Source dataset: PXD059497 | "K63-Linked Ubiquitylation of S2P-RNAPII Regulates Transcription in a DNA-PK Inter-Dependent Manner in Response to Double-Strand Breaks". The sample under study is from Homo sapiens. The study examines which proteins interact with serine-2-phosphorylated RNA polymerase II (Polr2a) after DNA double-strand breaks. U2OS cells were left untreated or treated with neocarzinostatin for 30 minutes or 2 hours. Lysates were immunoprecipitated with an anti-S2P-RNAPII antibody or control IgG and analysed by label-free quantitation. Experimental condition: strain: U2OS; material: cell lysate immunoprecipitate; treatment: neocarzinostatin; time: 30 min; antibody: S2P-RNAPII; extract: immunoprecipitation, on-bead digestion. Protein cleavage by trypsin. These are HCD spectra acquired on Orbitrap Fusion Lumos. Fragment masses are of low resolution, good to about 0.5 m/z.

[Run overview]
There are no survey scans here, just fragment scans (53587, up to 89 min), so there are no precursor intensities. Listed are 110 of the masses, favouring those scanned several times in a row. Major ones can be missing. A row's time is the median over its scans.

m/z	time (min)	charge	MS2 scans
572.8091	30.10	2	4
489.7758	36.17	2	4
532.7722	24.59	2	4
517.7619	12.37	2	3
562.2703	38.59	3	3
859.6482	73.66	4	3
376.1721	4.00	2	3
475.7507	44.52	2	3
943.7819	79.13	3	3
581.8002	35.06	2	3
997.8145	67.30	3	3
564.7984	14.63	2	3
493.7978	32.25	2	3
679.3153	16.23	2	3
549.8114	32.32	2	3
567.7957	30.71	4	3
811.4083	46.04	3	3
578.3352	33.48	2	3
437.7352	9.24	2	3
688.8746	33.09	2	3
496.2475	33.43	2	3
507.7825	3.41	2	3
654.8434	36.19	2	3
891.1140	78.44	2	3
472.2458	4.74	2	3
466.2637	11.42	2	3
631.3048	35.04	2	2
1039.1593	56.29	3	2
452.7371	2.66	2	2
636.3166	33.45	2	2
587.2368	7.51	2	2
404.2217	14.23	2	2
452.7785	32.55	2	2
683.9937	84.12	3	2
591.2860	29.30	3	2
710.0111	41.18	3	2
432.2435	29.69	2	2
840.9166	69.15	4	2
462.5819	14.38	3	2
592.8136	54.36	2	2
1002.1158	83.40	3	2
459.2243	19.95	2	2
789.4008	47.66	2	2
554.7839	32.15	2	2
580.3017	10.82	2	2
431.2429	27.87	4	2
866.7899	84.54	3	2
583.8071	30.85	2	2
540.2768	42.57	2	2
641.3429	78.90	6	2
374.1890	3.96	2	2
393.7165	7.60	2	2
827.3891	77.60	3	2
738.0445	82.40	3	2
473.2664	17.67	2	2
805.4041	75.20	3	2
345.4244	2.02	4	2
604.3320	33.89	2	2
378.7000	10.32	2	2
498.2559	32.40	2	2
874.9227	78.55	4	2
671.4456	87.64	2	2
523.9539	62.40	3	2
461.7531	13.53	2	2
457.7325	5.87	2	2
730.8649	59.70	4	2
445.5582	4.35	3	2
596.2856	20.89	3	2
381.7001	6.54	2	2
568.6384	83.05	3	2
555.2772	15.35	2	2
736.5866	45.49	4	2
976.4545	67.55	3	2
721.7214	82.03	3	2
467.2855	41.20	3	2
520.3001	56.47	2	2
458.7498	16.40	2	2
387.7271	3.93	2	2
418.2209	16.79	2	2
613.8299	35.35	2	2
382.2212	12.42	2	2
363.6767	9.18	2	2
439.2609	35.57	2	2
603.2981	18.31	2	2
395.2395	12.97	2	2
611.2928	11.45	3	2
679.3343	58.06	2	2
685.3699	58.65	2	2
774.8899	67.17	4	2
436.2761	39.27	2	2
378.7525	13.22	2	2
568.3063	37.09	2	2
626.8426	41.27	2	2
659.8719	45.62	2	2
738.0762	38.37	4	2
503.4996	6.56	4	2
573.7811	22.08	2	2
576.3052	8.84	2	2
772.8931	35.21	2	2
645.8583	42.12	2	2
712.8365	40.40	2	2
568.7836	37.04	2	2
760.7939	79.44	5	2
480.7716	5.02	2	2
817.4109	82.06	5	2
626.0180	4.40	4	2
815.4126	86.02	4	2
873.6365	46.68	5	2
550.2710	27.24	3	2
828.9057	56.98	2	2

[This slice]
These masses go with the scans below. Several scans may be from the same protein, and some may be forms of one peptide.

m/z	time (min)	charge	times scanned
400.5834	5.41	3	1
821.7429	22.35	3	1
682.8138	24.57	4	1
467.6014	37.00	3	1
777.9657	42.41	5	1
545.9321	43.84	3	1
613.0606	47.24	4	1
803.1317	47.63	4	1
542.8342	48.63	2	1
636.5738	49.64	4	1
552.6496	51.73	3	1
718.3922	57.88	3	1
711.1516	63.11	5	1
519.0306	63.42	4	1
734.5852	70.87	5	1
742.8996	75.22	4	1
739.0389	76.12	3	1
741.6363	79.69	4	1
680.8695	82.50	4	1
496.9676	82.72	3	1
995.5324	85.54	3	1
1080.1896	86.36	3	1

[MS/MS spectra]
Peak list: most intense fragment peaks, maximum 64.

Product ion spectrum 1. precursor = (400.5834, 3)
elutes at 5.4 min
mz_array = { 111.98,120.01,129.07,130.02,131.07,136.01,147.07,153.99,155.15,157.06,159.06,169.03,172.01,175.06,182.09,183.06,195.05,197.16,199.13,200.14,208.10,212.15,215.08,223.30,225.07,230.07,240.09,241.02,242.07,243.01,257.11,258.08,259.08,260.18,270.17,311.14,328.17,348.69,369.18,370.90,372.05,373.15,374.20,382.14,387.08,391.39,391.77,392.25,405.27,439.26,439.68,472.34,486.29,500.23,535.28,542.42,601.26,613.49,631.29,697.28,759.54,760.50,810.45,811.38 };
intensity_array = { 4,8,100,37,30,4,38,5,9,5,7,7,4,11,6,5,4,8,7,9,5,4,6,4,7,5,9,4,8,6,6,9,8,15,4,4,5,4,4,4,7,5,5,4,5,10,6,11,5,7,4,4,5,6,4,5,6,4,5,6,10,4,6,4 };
Best match: no peptide assigned

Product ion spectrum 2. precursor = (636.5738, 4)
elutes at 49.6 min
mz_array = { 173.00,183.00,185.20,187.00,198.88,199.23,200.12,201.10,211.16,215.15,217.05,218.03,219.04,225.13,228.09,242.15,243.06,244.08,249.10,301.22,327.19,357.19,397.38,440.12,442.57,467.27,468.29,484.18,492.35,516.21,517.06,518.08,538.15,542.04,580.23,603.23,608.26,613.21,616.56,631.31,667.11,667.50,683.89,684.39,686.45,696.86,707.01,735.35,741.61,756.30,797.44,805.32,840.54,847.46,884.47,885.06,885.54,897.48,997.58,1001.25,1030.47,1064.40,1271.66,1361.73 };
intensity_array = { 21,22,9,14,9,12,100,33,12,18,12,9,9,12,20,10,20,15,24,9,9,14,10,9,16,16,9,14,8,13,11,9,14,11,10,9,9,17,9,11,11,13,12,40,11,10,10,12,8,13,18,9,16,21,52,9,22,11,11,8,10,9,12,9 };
Best match: NLENTQNQIKAEYISLAEHEAK
Estimated confidence: 90%
Explained peaks:
| m/z | ion |
|---|---|
| 200.12 | a2+ or y2-H2O+ |
| 211.16 | b2-NH3+ |
| 228.09 | b2+ |
| 357.19 | b3+ |
| 467.27 | y4-NH3+ |
| 484.18 | y4+ |
| 613.21 | y5+ |
| 684.39 | y6+ |
| 797.44 | y7+ |
| 884.47 | y8+ |
| 997.58 | y9+ |
| 1030.47 | b18++ |
| 1271.66 | y11-H2O+ |

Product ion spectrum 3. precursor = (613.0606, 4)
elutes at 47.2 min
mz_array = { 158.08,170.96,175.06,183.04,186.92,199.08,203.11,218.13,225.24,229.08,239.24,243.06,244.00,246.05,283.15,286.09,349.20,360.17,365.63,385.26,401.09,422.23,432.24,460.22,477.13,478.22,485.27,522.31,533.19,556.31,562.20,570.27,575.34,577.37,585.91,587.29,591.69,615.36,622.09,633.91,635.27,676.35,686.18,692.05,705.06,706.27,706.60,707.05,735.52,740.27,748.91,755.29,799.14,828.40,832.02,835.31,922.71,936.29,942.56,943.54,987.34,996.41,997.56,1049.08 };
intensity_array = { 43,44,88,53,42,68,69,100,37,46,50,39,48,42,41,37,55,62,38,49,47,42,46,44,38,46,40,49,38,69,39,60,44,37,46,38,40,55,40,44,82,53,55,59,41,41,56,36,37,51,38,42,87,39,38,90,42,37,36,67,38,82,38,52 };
Best match: QSLEEQKKLEGELTEEVEMAK via the M+1 peak
Estimated confidence: 99%
Explained peaks:
| m/z | ion |
|---|---|
| 218.13 | y2+ |
| 349.20 | y3+ |
| 478.22 | y4+ |
| 577.37 | y5+ |
| 587.29 | b5+ |
| 835.31 | y7+ |
| 936.29 | y8+ |
| 996.41 | y17++ |

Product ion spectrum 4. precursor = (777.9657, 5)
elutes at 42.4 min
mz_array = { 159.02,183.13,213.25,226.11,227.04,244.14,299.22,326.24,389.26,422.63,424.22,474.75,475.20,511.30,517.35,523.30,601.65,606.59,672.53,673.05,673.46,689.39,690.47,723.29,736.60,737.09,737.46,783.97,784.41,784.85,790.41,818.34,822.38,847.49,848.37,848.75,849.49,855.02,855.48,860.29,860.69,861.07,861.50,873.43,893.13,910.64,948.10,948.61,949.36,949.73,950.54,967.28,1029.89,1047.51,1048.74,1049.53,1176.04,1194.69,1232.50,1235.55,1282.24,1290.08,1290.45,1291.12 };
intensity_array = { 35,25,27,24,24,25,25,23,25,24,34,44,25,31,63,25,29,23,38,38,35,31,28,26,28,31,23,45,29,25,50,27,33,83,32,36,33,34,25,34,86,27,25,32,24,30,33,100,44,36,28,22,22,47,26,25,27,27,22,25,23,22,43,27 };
Best match: ENNYRGHGDSVDQLC[Carbamidomethyl]WHPSNPDLFVTASGDKTIR
Estimated confidence: 90%
Explained peaks:
| m/z | ion |
|---|---|
| 159.02 | immonium W |
| 226.11 | b2-H2O+ |
| 244.14 | b2+ |
| 389.26 | y3+ |
| 424.22 | y8++ |
| 474.75 | y9++ |
| 517.35 | y4+ |
| 673.05 | b12++ |
| 689.39 | y6+ |
| 737.09 | b13++ |
| 822.38 | b21+++ |
| 847.49 | y8+ |
| 848.37 | y8+ iso1 |
| 860.69 | b22+++ |
| 873.43 | b15++ |
| 948.61 | y9+ |
| 1047.51 | y10+ |
| 1194.69 | y11+ |
| 1232.50 | b21++ |
| 1290.45 | b22++ |

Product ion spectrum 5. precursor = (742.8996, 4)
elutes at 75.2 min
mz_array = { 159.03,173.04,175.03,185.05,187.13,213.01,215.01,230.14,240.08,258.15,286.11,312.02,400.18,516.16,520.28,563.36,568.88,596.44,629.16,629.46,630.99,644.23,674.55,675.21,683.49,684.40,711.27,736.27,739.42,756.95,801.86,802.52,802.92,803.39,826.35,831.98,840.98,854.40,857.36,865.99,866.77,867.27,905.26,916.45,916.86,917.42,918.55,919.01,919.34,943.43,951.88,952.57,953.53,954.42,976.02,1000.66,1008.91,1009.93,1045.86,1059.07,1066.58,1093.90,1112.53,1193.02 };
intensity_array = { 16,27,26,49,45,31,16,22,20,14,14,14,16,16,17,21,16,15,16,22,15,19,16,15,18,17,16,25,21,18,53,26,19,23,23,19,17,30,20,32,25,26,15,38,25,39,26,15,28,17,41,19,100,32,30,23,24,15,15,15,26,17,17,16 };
Best match: DVDGRTPLVLATQMSRPTIC[Carbamidomethyl]QLLIDR
Estimated confidence: 99%
Explained peaks:
| m/z | ion |
|---|---|
| 175.03 | y1+ |
| 187.13 | a2+ |
| 215.01 | b2+ |
| 629.46 | y5+ |
| 644.23 | b6+ |
| 739.42 | y6-H2O+ |
| 801.86 | y13++ |
| 854.40 | b8+ |
| 865.99 | y14++ |
| 916.45 | y15++ |
| 917.42 | y7+ |
| 918.55 | y7+ iso1 |
| 951.88 | y16++ or y25+++ |
| 953.53 | b9+ |
| 954.42 | b9+ iso1 |
| 1066.58 | b10+ |

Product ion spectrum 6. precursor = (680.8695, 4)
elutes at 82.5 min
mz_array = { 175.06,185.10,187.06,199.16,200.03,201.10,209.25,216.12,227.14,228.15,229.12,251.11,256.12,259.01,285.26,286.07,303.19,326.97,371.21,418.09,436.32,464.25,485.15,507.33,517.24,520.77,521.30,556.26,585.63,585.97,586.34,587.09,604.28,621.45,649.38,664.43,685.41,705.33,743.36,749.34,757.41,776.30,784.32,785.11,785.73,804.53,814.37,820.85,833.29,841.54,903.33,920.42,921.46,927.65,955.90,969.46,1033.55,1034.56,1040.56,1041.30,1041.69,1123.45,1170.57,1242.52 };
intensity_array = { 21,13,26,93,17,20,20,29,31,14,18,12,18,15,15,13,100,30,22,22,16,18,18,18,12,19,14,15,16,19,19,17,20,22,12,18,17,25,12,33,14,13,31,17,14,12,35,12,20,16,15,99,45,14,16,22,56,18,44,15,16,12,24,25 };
Best match: LIEEKGAVEALAAALAHISGATSVDQR
Estimated confidence: 99%
Explained peaks:
| m/z | ion |
|---|---|
| 175.06 | y1+ |
| 199.16 | a2+ |
| 227.14 | b2+ |
| 303.19 | y2+ |
| 371.21 | b7++ |
| 418.09 | y3+ |
| 485.15 | b4+ or b9++ |
| 517.24 | y4+ |
| 520.77 | b10++ |
| 585.97 | y11++ |
| 604.28 | y5+ |
| 621.45 | y12++ |
| 705.33 | y6+ |
| 749.34 | y15++ |
| 776.30 | y7+ |
| 784.32 | y16++ |
| 833.29 | y8+ |
| 920.42 | y9+ |
| 921.46 | y9+ iso1 |
| 969.46 | b9+ |
| 1033.55 | y10+ |
| 1034.56 | y10+ iso1 |
| 1040.56 | b10+ |
| 1170.57 | y11+ |

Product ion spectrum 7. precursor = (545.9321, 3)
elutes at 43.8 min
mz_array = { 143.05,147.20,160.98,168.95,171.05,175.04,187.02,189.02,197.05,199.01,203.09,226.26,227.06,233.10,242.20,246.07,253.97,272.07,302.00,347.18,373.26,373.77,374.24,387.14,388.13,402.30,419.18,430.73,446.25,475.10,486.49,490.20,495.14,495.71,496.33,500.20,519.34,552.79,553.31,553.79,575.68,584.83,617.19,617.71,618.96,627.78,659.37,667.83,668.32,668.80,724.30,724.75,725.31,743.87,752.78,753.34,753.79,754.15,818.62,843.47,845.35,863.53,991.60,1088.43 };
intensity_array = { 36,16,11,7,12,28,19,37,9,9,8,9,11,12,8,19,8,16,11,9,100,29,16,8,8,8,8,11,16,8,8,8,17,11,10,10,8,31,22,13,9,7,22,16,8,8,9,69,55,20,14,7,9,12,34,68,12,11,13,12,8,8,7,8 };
Best match: MGLTEDEDVRAMLR
Estimated confidence: 99%
Explained peaks:
| m/z | ion |
|---|---|
| 160.98 | a2+ |
| 171.05 | b2-H2O+ |
| 175.04 | y1+ |
| 189.02 | b2+ |
| 302.00 | b3+ |
| 373.26 | y6++ |
| 402.30 | y3-NH3+ |
| 419.18 | y3+ |
| 430.73 | y7++ |
| 446.25 | b8++ |
| 490.20 | y4+ |
| 495.71 | b9++ or y8++ |
| 552.79 | y9++ |
| 617.19 | y10++ |
| 667.83 | y11++ |
| 724.30 | y12++ |
| 753.34 | y13++ |

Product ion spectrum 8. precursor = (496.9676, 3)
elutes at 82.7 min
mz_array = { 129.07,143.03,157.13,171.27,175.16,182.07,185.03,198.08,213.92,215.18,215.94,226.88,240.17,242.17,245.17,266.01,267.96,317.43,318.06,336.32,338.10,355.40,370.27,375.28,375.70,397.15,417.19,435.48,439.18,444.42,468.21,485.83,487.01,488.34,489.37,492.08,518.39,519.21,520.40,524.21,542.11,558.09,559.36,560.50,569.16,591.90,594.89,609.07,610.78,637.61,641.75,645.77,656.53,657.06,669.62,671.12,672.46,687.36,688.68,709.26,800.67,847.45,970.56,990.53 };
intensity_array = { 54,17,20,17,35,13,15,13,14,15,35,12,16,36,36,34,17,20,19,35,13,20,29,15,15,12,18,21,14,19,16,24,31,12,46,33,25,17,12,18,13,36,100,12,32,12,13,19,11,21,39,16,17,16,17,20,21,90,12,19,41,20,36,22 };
Best match: QATAFGLLKAILSR
Estimated confidence: 99%
Explained peaks:
| m/z | ion |
|---|---|
| 157.13 | y1-H2O+ |
| 175.16 | y1+ |
| 182.07 | b2-H2O+ |
| 336.32 | b7-H2O++ |
| 375.28 | y3+ |
| 397.15 | y11+++ |
| 485.83 | y9++ |
| 488.34 | y4+ |
| 558.09 | b11++ |
| 559.36 | y5+ |
| 560.50 | y5+ iso1 |
| 594.89 | y11++ |
| 645.77 | y12++ |
| 687.36 | y6+ |
| 800.67 | y7+ |
| 970.56 | y9+ |

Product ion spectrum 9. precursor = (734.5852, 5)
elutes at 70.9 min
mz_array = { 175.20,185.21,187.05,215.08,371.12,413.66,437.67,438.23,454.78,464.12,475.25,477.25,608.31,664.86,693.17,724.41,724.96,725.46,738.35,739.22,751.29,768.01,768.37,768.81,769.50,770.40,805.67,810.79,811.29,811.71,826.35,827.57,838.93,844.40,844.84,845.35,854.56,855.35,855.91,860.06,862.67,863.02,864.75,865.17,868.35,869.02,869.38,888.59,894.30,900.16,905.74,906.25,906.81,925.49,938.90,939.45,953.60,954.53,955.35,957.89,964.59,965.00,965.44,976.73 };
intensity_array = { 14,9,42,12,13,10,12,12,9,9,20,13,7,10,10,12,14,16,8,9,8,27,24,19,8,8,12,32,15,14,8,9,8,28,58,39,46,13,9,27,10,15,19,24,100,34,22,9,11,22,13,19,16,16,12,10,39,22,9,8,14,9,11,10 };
Best match: DVDGRTPLVLATQMSRPTIC[Carbamidomethyl]QLLIDRGADVNSR via the M+1 peak
Estimated confidence: 98%
Explained peaks:
| m/z | ion |
|---|---|
| 175.20 | y1+ |
| 187.05 | a2+ |
| 215.08 | b2+ |
| 475.25 | y4+ |
| 608.31 | y11++ |
| 724.41 | b7-NH3+ or y19+++ |
| 810.79 | y21+++ |
| 826.35 | a8+ |
| 844.84 | y22+++ |
| 854.56 | b8+ |
| 868.35 | y23+++ |
| 953.60 | b9+ |
| 954.53 | b9+ iso1 |
| 964.59 | y17++ |

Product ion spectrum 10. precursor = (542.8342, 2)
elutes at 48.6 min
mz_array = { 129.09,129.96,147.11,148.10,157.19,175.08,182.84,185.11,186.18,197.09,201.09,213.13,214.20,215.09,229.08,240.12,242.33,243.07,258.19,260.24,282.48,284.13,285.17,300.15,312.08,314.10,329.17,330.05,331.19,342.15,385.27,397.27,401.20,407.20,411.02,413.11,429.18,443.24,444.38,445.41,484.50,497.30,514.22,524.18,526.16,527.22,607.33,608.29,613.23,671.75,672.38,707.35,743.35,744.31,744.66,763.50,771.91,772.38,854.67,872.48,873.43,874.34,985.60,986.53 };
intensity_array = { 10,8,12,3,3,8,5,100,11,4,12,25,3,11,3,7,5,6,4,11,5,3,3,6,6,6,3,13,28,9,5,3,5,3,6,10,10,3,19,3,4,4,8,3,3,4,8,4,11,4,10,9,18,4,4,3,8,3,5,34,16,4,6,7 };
Best match: VLEAEVLALK
Estimated confidence: 99%
Explained peaks:
| m/z | ion |
|---|---|
| 129.09 | y1-H2O+ |
| 147.11 | y1+ |
| 185.11 | a2+ |
| 213.13 | b2+ |
| 243.07 | y2-NH3+ |
| 260.24 | y2+ |
| 331.19 | y3+ |
| 342.15 | b3+ |
| 385.27 | a4+ |
| 413.11 | b4+ |
| 444.38 | y4+ |
| 445.41 | y4+ iso1 |
| 514.22 | a5+ |
| 524.18 | b5-H2O+ |
| 672.38 | y6+ |
| 743.35 | y7+ |
| 744.31 | y7+ iso1 |
| 872.48 | y8+ |
| 873.43 | y8+ iso1 |
| 985.60 | y9+ |

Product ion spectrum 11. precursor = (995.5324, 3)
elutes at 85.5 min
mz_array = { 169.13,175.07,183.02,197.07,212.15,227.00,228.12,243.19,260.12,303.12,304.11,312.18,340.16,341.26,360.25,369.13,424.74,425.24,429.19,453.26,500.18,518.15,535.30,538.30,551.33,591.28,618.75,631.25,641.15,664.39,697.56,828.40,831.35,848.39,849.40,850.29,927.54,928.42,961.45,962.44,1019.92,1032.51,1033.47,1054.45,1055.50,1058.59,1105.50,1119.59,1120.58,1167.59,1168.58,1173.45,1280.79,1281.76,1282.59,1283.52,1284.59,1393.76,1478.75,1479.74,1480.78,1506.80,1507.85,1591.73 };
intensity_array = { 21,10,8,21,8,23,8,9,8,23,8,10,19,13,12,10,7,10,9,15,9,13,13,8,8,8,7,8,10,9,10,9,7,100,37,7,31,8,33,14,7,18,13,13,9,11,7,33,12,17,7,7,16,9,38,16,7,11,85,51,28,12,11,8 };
Best match: MKSLGPDVPELIILPVYSALPSEMQTR
Estimated confidence: 99%
Explained peaks:
| m/z | ion |
|---|---|
| 175.07 | y1+ |
| 243.19 | b2-NH3+ |
| 260.12 | b2+ |
| 424.74 | y7++ |
| 500.18 | b5-NH3+ |
| 518.15 | y4-NH3+ |
| 535.30 | y4+ |
| 551.33 | y10-H2O++ |
| 641.15 | b12++ |
| 664.39 | y5+ |
| 697.56 | b13++ |
| 828.40 | b8+ |
| 831.35 | y7-NH3+ |
| 848.39 | y7+ |
| 849.40 | y7+ iso1 |
| 961.45 | y8+ |
| 962.44 | y8+ iso1 |
| 1032.51 | y9+ |
| 1033.47 | y9+ iso1 |
| 1054.45 | b10+ |
| 1055.50 | b10+ iso1 |
| 1119.59 | y10+ |
| 1120.58 | y10+ iso1 |
| 1167.59 | b11+ |
| 1168.58 | b11+ iso1 |
| 1280.79 | b12+ |
| 1281.76 | b12+ iso1 |
| 1282.59 | y11+ |
| 1283.52 | y11+ iso1 |
| 1393.76 | b13+ |
| 1478.75 | y13+ |
| 1479.74 | y13+ iso1 |
| 1506.80 | b14+ |
| 1507.85 | b14+ iso1 |
| 1591.73 | y14+ |

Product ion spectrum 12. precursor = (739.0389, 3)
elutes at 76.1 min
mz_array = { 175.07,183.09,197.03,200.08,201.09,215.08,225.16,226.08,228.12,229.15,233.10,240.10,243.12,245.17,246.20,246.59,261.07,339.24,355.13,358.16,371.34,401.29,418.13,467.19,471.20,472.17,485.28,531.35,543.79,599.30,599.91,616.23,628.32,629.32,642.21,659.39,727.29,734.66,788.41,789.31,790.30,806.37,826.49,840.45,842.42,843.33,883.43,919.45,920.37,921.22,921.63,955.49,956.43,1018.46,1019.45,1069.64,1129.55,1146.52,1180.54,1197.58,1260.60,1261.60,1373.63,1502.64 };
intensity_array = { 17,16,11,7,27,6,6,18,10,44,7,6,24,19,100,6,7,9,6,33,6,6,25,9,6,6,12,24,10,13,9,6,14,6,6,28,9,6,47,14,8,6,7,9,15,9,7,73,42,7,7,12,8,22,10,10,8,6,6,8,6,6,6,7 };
Best match: IDEINKELNQVMEQLGDAR
Estimated confidence: 99%
Explained peaks:
| m/z | ion |
|---|---|
| 175.07 | y1+ |
| 201.09 | a2+ |
| 228.12 | y2-H2O+ |
| 229.15 | b2+ |
| 246.20 | y2+ |
| 358.16 | b3+ |
| 418.13 | y4+ |
| 471.20 | b4+ |
| 531.35 | y5+ |
| 599.30 | b10++ |
| 659.39 | y6+ |
| 788.41 | y7+ |
| 789.31 | y7+ iso1 |
| 842.42 | b7+ |
| 843.33 | b7+ iso1 |
| 919.45 | y8+ |
| 920.37 | y8+ iso1 |
| 955.49 | b8+ |
| 956.43 | b8+ iso1 |
| 1018.46 | y9+ |
| 1019.45 | y9+ iso1 |
| 1069.64 | b9+ |
| 1129.55 | y10-NH3+ |
| 1146.52 | y10+ |
| 1180.54 | b10-NH3+ |
| 1197.58 | b10+ |
| 1260.60 | y11+ |
| 1373.63 | y12+ |
| 1502.64 | y13+ |

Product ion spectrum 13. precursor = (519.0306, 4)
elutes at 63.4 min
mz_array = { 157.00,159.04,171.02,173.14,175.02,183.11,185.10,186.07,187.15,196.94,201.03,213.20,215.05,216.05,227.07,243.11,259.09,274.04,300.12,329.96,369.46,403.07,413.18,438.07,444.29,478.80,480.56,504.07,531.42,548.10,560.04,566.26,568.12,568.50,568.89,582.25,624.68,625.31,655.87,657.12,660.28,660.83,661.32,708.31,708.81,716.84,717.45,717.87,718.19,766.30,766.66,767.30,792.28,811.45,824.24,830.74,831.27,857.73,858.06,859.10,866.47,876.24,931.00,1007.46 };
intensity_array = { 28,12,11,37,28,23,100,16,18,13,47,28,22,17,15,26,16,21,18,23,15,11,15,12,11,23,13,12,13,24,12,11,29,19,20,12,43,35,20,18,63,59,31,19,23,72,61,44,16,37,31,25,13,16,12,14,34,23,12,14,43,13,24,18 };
Best match: VLEAEVLALKMAEESERR
Estimated confidence: 99%
Explained peaks:
| m/z | ion |
|---|---|
| 175.02 | y1+ |
| 185.10 | a2+ |
| 213.20 | b2+ |
| 413.18 | b4+ |
| 568.50 | y9++ |
| 624.68 | y10++ |
| 660.28 | y11++ |
| 716.84 | y12++ |
| 766.30 | y13++ |
| 831.27 | y14++ |
| 866.47 | y15++ |
| 876.24 | y7+ |
| 931.00 | y16++ |
| 1007.46 | y8+ |

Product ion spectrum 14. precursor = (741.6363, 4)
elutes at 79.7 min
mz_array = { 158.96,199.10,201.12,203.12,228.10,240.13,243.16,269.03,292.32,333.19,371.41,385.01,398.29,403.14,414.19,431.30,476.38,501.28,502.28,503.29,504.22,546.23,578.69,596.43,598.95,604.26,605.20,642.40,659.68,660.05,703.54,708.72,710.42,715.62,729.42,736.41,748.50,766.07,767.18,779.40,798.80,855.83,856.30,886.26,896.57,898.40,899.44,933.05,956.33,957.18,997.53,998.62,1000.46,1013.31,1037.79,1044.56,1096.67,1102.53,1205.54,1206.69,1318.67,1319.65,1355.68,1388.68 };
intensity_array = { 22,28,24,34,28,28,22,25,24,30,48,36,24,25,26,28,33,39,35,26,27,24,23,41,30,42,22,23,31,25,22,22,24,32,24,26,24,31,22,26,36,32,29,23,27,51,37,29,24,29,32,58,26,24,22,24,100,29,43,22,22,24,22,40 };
Best match: ATLAEKFPDATDSEVYKVVGNLLYYR via the M+1 peak
Estimated confidence: 60%
Explained peaks:
| m/z | ion |
|---|---|
| 501.28 | y3+ |
| 596.43 | y4-H2O+ or b6-H2O+ |
| 710.42 | y5-NH3+ |
| 779.40 | b15-H2O++ |
| 898.40 | y7+ |
| 899.44 | y7+ iso1 |
| 997.53 | y8+ |
| 1044.56 | b10+ |
| 1096.67 | y9+ |

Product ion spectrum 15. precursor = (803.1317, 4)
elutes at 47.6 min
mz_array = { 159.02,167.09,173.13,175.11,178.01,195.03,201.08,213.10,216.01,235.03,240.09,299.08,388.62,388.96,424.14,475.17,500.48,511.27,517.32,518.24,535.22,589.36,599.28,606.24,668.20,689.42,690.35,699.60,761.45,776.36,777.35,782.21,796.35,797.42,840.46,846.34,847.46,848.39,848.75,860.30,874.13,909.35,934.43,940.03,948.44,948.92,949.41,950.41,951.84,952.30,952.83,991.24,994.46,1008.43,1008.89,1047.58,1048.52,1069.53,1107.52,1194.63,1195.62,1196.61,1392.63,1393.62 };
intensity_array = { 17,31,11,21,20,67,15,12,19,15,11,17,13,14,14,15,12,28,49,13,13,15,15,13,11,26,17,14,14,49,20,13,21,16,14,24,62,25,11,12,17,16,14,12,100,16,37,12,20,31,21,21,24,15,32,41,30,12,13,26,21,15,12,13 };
Relative to scan 4, the neutral mass is about 676.29 Da lighter. Shared peaks include scan 4's y4+, y6+, y8+, y9+, y10+ and y11+. Shifted by that mass, divided by the ion's charge: scan 4's b22++ to 952.30 (b17++ here).
Best match: GHGDSVDQLC[Carbamidomethyl]WHPSNPDLFVTASGDKTIR
Estimated confidence: 99%
Explained peaks:
| m/z | ion |
|---|---|
| 159.02 | immonium W |
| 167.09 | a2+ |
| 175.11 | y1+ |
| 195.03 | b2+ |
| 517.32 | y4+ |
| 518.24 | y4+ iso1 |
| 535.22 | b6-H2O+ or b10++ |
| 668.20 | b7+ |
| 689.42 | y6+ |
| 776.36 | y7+ |
| 777.35 | y7+ iso1 |
| 796.35 | b8+ |
| 846.34 | b15++ |
| 847.46 | y8+ |
| 848.39 | y8+ iso1 |
| 909.35 | b9+ |
| 948.44 | y9+ |
| 952.30 | b17++ |
| 1008.89 | b18++ |
| 1047.58 | y10+ |
| 1048.52 | y10+ iso1 |
| 1069.53 | b10+ |
| 1194.63 | y11+ |
| 1195.62 | y11+ iso1 |
| 1392.63 | b12+ |

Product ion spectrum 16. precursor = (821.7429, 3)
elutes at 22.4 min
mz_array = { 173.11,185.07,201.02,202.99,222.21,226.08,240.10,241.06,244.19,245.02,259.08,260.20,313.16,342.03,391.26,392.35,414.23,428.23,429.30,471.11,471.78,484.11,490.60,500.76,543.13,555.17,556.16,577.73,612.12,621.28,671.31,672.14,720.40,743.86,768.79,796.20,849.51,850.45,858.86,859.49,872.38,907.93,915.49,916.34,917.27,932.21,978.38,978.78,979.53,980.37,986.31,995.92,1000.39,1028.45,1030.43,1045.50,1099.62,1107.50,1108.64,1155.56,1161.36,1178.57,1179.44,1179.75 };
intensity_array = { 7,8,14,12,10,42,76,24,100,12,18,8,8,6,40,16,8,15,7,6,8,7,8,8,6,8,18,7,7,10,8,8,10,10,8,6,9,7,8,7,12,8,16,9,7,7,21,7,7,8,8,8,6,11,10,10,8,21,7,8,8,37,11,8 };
Best match: EKPKSDKTEEIAEEEETVFPK
Estimated confidence: 90%
Explained peaks:
| m/z | ion |
|---|---|
| 226.08 | y2-H2O+ |
| 240.10 | b2-H2O+ |
| 244.19 | y2+ |
| 391.26 | y3+ |
| 720.40 | y6+ |
| 743.86 | b13++ |
| 849.51 | y7+ |
| 872.38 | b15++ |
| 978.38 | y8+ or b17-H2O++ |
| 1028.45 | b18-NH3++ or b18-H2O++ |
| 1107.50 | y9+ |
| 1108.64 | y9+ iso1 |
| 1155.56 | b10-NH3+ |
| 1178.57 | y10+ |
| 1179.44 | y10+ iso1 |

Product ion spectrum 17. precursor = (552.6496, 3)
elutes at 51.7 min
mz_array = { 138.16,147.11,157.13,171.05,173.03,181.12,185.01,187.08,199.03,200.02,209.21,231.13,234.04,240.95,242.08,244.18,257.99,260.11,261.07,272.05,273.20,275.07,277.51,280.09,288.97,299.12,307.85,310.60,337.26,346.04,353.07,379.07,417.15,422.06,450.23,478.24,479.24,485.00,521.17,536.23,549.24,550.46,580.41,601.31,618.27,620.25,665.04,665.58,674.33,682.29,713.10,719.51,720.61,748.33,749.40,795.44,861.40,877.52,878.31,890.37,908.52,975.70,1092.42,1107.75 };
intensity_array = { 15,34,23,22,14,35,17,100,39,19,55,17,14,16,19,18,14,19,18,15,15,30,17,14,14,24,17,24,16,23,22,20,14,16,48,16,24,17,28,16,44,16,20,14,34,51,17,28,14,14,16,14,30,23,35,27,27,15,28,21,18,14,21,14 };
Best match: HALGAVAQLLQHAAAGK
Estimated confidence: 99%
Explained peaks:
| m/z | ion |
|---|---|
| 138.16 | y3++ |
| 147.11 | y1+ |
| 181.12 | a2+ |
| 187.08 | y2-NH3+ |
| 209.21 | y5++ or b2+ |
| 275.07 | y3+ |
| 310.60 | b7++ |
| 346.04 | y4+ |
| 379.07 | b4+ |
| 417.15 | y5+ |
| 450.23 | b5+ |
| 536.23 | y6-H2O+ |
| 549.24 | b6+ |
| 620.25 | b7+ or b12++ |
| 682.29 | y7+ |
| 748.33 | b8+ |
| 795.44 | y8+ |
| 861.40 | b9+ |
| 908.52 | y9+ |

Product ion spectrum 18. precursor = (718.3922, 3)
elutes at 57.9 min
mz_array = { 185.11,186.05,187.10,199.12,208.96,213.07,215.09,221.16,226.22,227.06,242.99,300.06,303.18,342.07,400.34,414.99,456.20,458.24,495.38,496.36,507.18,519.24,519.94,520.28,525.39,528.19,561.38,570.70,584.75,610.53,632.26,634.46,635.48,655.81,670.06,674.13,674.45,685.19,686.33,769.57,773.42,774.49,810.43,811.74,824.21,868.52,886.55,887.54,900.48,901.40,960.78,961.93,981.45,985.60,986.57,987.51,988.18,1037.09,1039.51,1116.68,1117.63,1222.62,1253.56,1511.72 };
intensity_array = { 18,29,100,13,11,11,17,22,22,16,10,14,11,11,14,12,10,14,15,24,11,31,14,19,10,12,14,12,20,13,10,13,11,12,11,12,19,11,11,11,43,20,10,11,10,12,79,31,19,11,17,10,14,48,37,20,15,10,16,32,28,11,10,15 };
Best match: TLGKLEEEHMVIVIVRDTA
Estimated confidence: 99%
Explained peaks:
| m/z | ion |
|---|---|
| 187.10 | a2+ |
| 215.09 | b2+ |
| 400.34 | b4+ |
| 495.38 | b5-H2O+ |
| 496.36 | b5-NH3+ |
| 519.24 | b9++ |
| 561.38 | y5+ |
| 584.75 | b10++ |
| 634.46 | b11++ |
| 674.45 | y6+ |
| 773.42 | y7+ |
| 774.49 | y7+ iso1 |
| 868.52 | y8-H2O+ or y15-H2O++ |
| 886.55 | y8+ |
| 887.54 | y8+ iso1 |
| 900.48 | b8+ |
| 901.40 | b8+ iso1 |
| 985.60 | y9+ |
| 986.57 | y9+ iso1 |
| 1116.68 | y10+ |
| 1117.63 | y10+ iso1 |
| 1253.56 | y11+ |
| 1511.72 | y13+ |

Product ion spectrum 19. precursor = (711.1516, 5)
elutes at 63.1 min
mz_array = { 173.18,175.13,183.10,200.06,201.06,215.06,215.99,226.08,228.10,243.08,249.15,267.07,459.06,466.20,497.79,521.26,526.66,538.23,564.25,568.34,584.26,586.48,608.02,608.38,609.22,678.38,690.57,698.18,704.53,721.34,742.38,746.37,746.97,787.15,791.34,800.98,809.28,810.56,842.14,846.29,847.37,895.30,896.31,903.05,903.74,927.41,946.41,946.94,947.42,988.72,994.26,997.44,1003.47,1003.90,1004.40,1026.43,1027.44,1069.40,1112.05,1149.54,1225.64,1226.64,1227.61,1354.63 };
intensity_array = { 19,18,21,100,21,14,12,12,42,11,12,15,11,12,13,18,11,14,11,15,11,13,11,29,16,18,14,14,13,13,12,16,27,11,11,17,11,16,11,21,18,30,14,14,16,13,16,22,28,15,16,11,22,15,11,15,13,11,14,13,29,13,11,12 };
Best match: NLENTQNQIKAEYISLAEHEAKMSSLSQSMR via the M+1 peak
Estimated confidence: 98%
Explained peaks:
| m/z | ion |
|---|---|
| 175.13 | y1+ |
| 200.06 | a2+ |
| 228.10 | b2+ |
| 521.26 | y4+ |
| 608.38 | y5+ |
| 721.34 | y6+ |
| 746.37 | y13++ |
| 791.34 | y7-NH3+ |
| 846.29 | y15++ |
| 895.30 | y8+ |
| 896.31 | y8+ iso1 |
| 903.05 | y16++ |
| 946.94 | y17++ |
| 1003.47 | y18++ |
| 1026.43 | y9+ |
| 1027.44 | y9+ iso1 |
| 1149.54 | y20++ |
| 1225.64 | y11+ |
| 1226.64 | y11+ iso1 |
| 1354.63 | y12+ |

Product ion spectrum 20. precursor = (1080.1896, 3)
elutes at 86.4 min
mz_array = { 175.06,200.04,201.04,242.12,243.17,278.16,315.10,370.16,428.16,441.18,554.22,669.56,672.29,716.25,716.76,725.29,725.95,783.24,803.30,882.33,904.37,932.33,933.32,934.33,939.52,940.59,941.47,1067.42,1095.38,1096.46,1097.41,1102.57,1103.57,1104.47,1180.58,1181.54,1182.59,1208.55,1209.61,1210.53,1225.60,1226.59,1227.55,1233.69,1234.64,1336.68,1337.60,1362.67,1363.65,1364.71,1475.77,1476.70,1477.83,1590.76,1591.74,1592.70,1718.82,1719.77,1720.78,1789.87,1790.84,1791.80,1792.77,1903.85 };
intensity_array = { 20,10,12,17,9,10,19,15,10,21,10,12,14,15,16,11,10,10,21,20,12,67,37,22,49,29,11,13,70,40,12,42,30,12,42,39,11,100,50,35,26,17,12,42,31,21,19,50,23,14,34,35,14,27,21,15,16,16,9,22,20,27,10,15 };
Best match: ARDEAEMEYLKIAQDLEMYGVNYFAIR
Estimated confidence: 99%
Explained peaks:
| m/z | ion |
|---|---|
| 175.06 | y1+ |
| 315.10 | a3+ |
| 672.29 | b6+ |
| 725.29 | b12++ |
| 803.30 | b7+ |
| 882.33 | b15++ or y7+ |
| 904.37 | a8+ |
| 932.33 | b8+ |
| 933.32 | b8+ iso1 |
| 939.52 | y8+ |
| 940.59 | y8+ iso1 |
| 1067.42 | a9+ |
| 1095.38 | b9+ |
| 1096.46 | b9+ iso1 |
| 1102.57 | y9+ |
| 1103.57 | y9+ iso1 |
| 1180.58 | a10+ |
| 1208.55 | b10+ |
| 1209.61 | b10+ iso1 |
| 1233.69 | y10+ |
| 1234.64 | y10+ iso1 |
| 1336.68 | b11+ |
| 1337.60 | b11+ iso1 |
| 1362.67 | y11+ |
| 1363.65 | y11+ iso1 |
| 1475.77 | y12+ |
| 1590.76 | y13+ |
| 1591.74 | y13+ iso1 |
| 1718.82 | y14+ |
| 1719.77 | y14+ iso1 |
| 1789.87 | y15+ |
| 1790.84 | y15+ iso1 |

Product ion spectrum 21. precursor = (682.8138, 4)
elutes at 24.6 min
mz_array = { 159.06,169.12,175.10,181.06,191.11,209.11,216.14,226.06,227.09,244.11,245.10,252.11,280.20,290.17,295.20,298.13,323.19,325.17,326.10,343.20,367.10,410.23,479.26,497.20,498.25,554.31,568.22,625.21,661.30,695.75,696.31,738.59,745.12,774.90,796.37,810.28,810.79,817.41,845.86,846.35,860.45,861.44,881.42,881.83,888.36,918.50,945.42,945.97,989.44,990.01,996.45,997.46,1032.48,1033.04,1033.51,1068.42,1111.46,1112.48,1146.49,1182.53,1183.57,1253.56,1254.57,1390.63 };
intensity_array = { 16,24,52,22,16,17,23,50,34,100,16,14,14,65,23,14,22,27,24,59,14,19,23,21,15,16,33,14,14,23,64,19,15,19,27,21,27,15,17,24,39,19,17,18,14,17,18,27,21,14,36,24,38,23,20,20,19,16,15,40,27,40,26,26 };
Best match: QDVPGPASSGAAAASAHAADWNKYDDR
Estimated confidence: 99%
Explained peaks:
| m/z | ion |
|---|---|
| 159.06 | immonium W |
| 175.10 | y1+ |
| 216.14 | a2+ |
| 226.06 | b2-H2O+ |
| 244.11 | b2+ |
| 290.17 | y2+ |
| 325.17 | b3-H2O+ |
| 343.20 | b3+ |
| 479.26 | b5-H2O+ |
| 497.20 | b5+ |
| 568.22 | y4+ |
| 696.31 | y5+ |
| 738.59 | b17++ |
| 774.90 | y13++ |
| 796.37 | y24+++ |
| 810.79 | y14++ |
| 845.86 | y15++ |
| 881.83 | y16++ |
| 945.42 | y18++ |
| 989.44 | y19++ |
| 996.45 | y7+ |
| 997.46 | y7+ iso1 |
| 1032.48 | y20++ |
| 1068.42 | y21++ |
| 1111.46 | y8+ |
| 1112.48 | y8+ iso1 |
| 1182.53 | y9+ |
| 1183.57 | y9+ iso1 |
| 1253.56 | y10+ |
| 1254.57 | y10+ iso1 |
| 1390.63 | y11+ |

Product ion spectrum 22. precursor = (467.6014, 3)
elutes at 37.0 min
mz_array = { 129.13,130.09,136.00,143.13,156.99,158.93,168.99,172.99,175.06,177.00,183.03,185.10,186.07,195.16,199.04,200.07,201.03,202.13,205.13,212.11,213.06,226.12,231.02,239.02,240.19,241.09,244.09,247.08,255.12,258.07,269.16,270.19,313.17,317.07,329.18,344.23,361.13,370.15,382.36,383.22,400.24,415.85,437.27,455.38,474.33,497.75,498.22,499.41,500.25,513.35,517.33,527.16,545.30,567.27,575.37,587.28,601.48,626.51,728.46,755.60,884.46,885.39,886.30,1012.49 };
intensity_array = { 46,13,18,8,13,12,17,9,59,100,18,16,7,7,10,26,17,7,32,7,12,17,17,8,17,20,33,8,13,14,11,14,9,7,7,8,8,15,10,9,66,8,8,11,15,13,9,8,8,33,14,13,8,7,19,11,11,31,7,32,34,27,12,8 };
Best match: GFLAQEELLPKR
Estimated confidence: 98%
Explained peaks:
| m/z | ion |
|---|---|
| 175.06 | y1+ |
| 177.00 | a2+ |
| 195.16 | b4++ |
| 205.13 | b2+ |
| 400.24 | y3+ |
| 500.25 | b5-NH3+ |
| 513.35 | y4+ |
| 517.33 | b5+ |
| 626.51 | y5+ |
| 755.60 | y6+ |
| 884.46 | y7+ |
| 1012.49 | y8+ |

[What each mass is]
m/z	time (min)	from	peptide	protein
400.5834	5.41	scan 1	not assigned	-
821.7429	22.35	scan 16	EKPKSDKTEEIAEEEETVFPK	DDX21
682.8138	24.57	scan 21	QDVPGPASSGAAAASAHAADWNKYDDR	UACA
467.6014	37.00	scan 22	GFLAQEELLPKR	NF2
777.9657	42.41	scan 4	ENNYRGHGDSVDQLC[Carbamidomethyl]WHPSNPDLFVTASGDKTIR	THOC3
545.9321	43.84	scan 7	MGLTEDEDVRAMLR	PLCD3
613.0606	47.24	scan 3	QSLEEQKKLEGELTEEVEMAK via the M+1 peak	SMC1A
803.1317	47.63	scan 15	GHGDSVDQLC[Carbamidomethyl]WHPSNPDLFVTASGDKTIR	THOC3
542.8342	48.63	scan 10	VLEAEVLALK	NF2
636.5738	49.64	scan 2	NLENTQNQIKAEYISLAEHEAK	UACA
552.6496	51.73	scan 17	HALGAVAQLLQHAAAGK	IQGAP3
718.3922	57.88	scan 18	TLGKLEEEHMVIVIVRDTA	RBM15B
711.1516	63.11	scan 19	NLENTQNQIKAEYISLAEHEAKMSSLSQSMR via the M+1 peak	UACA
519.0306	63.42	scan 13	VLEAEVLALKMAEESERR	NF2
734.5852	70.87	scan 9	DVDGRTPLVLATQMSRPTIC[Carbamidomethyl]QLLIDRGADVNSR via the M+1 peak	UACA
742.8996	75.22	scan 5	DVDGRTPLVLATQMSRPTIC[Carbamidomethyl]QLLIDR	UACA
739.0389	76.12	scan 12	IDEINKELNQVMEQLGDAR	SMC1A
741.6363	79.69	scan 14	ATLAEKFPDATDSEVYKVVGNLLYYR via the M+1 peak (uncertain)	IQGAP3, if the peptide is right
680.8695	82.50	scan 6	LIEEKGAVEALAAALAHISGATSVDQR	DDX21
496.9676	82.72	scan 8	QATAFGLLKAILSR	UTP20
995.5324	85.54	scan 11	MKSLGPDVPELIILPVYSALPSEMQTR	DHX8
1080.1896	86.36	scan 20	ARDEAEMEYLKIAQDLEMYGVNYFAIR	NF2

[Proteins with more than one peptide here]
- Scans 2, 5, 9, 19 and 21: 5 peptides of Uveal autoantigen with coiled-coil domains and ankyrin repeats (UACA, Q9BZF9). These scans cover residues 11-37, 164-196 and 910-940 of its 1416 residues.
- Scans 3 and 12: 2 peptides of Structural maintenance of chromosomes protein 1A (SMC1A, Q14683). These scans cover residues 447-467 and 470-488 of its 1233 residues.
- Scans 4 and 15: 2 peptides of THO complex subunit 3 (THOC3, Q96J01). These scans cover residues 92-125 of its 351 residues.
- Scans 6 and 16: 2 peptides of Nucleolar RNA helicase 2 (DDX21, Q9NR30). These scans cover residues 34-54 and 601-627 of its 783 residues.
- Scans 10, 13, 20 and 22: 4 peptides of Merlin (NF2, P35240). These scans cover residues 161-172, 199-225 and 430-447 of its 595 residues.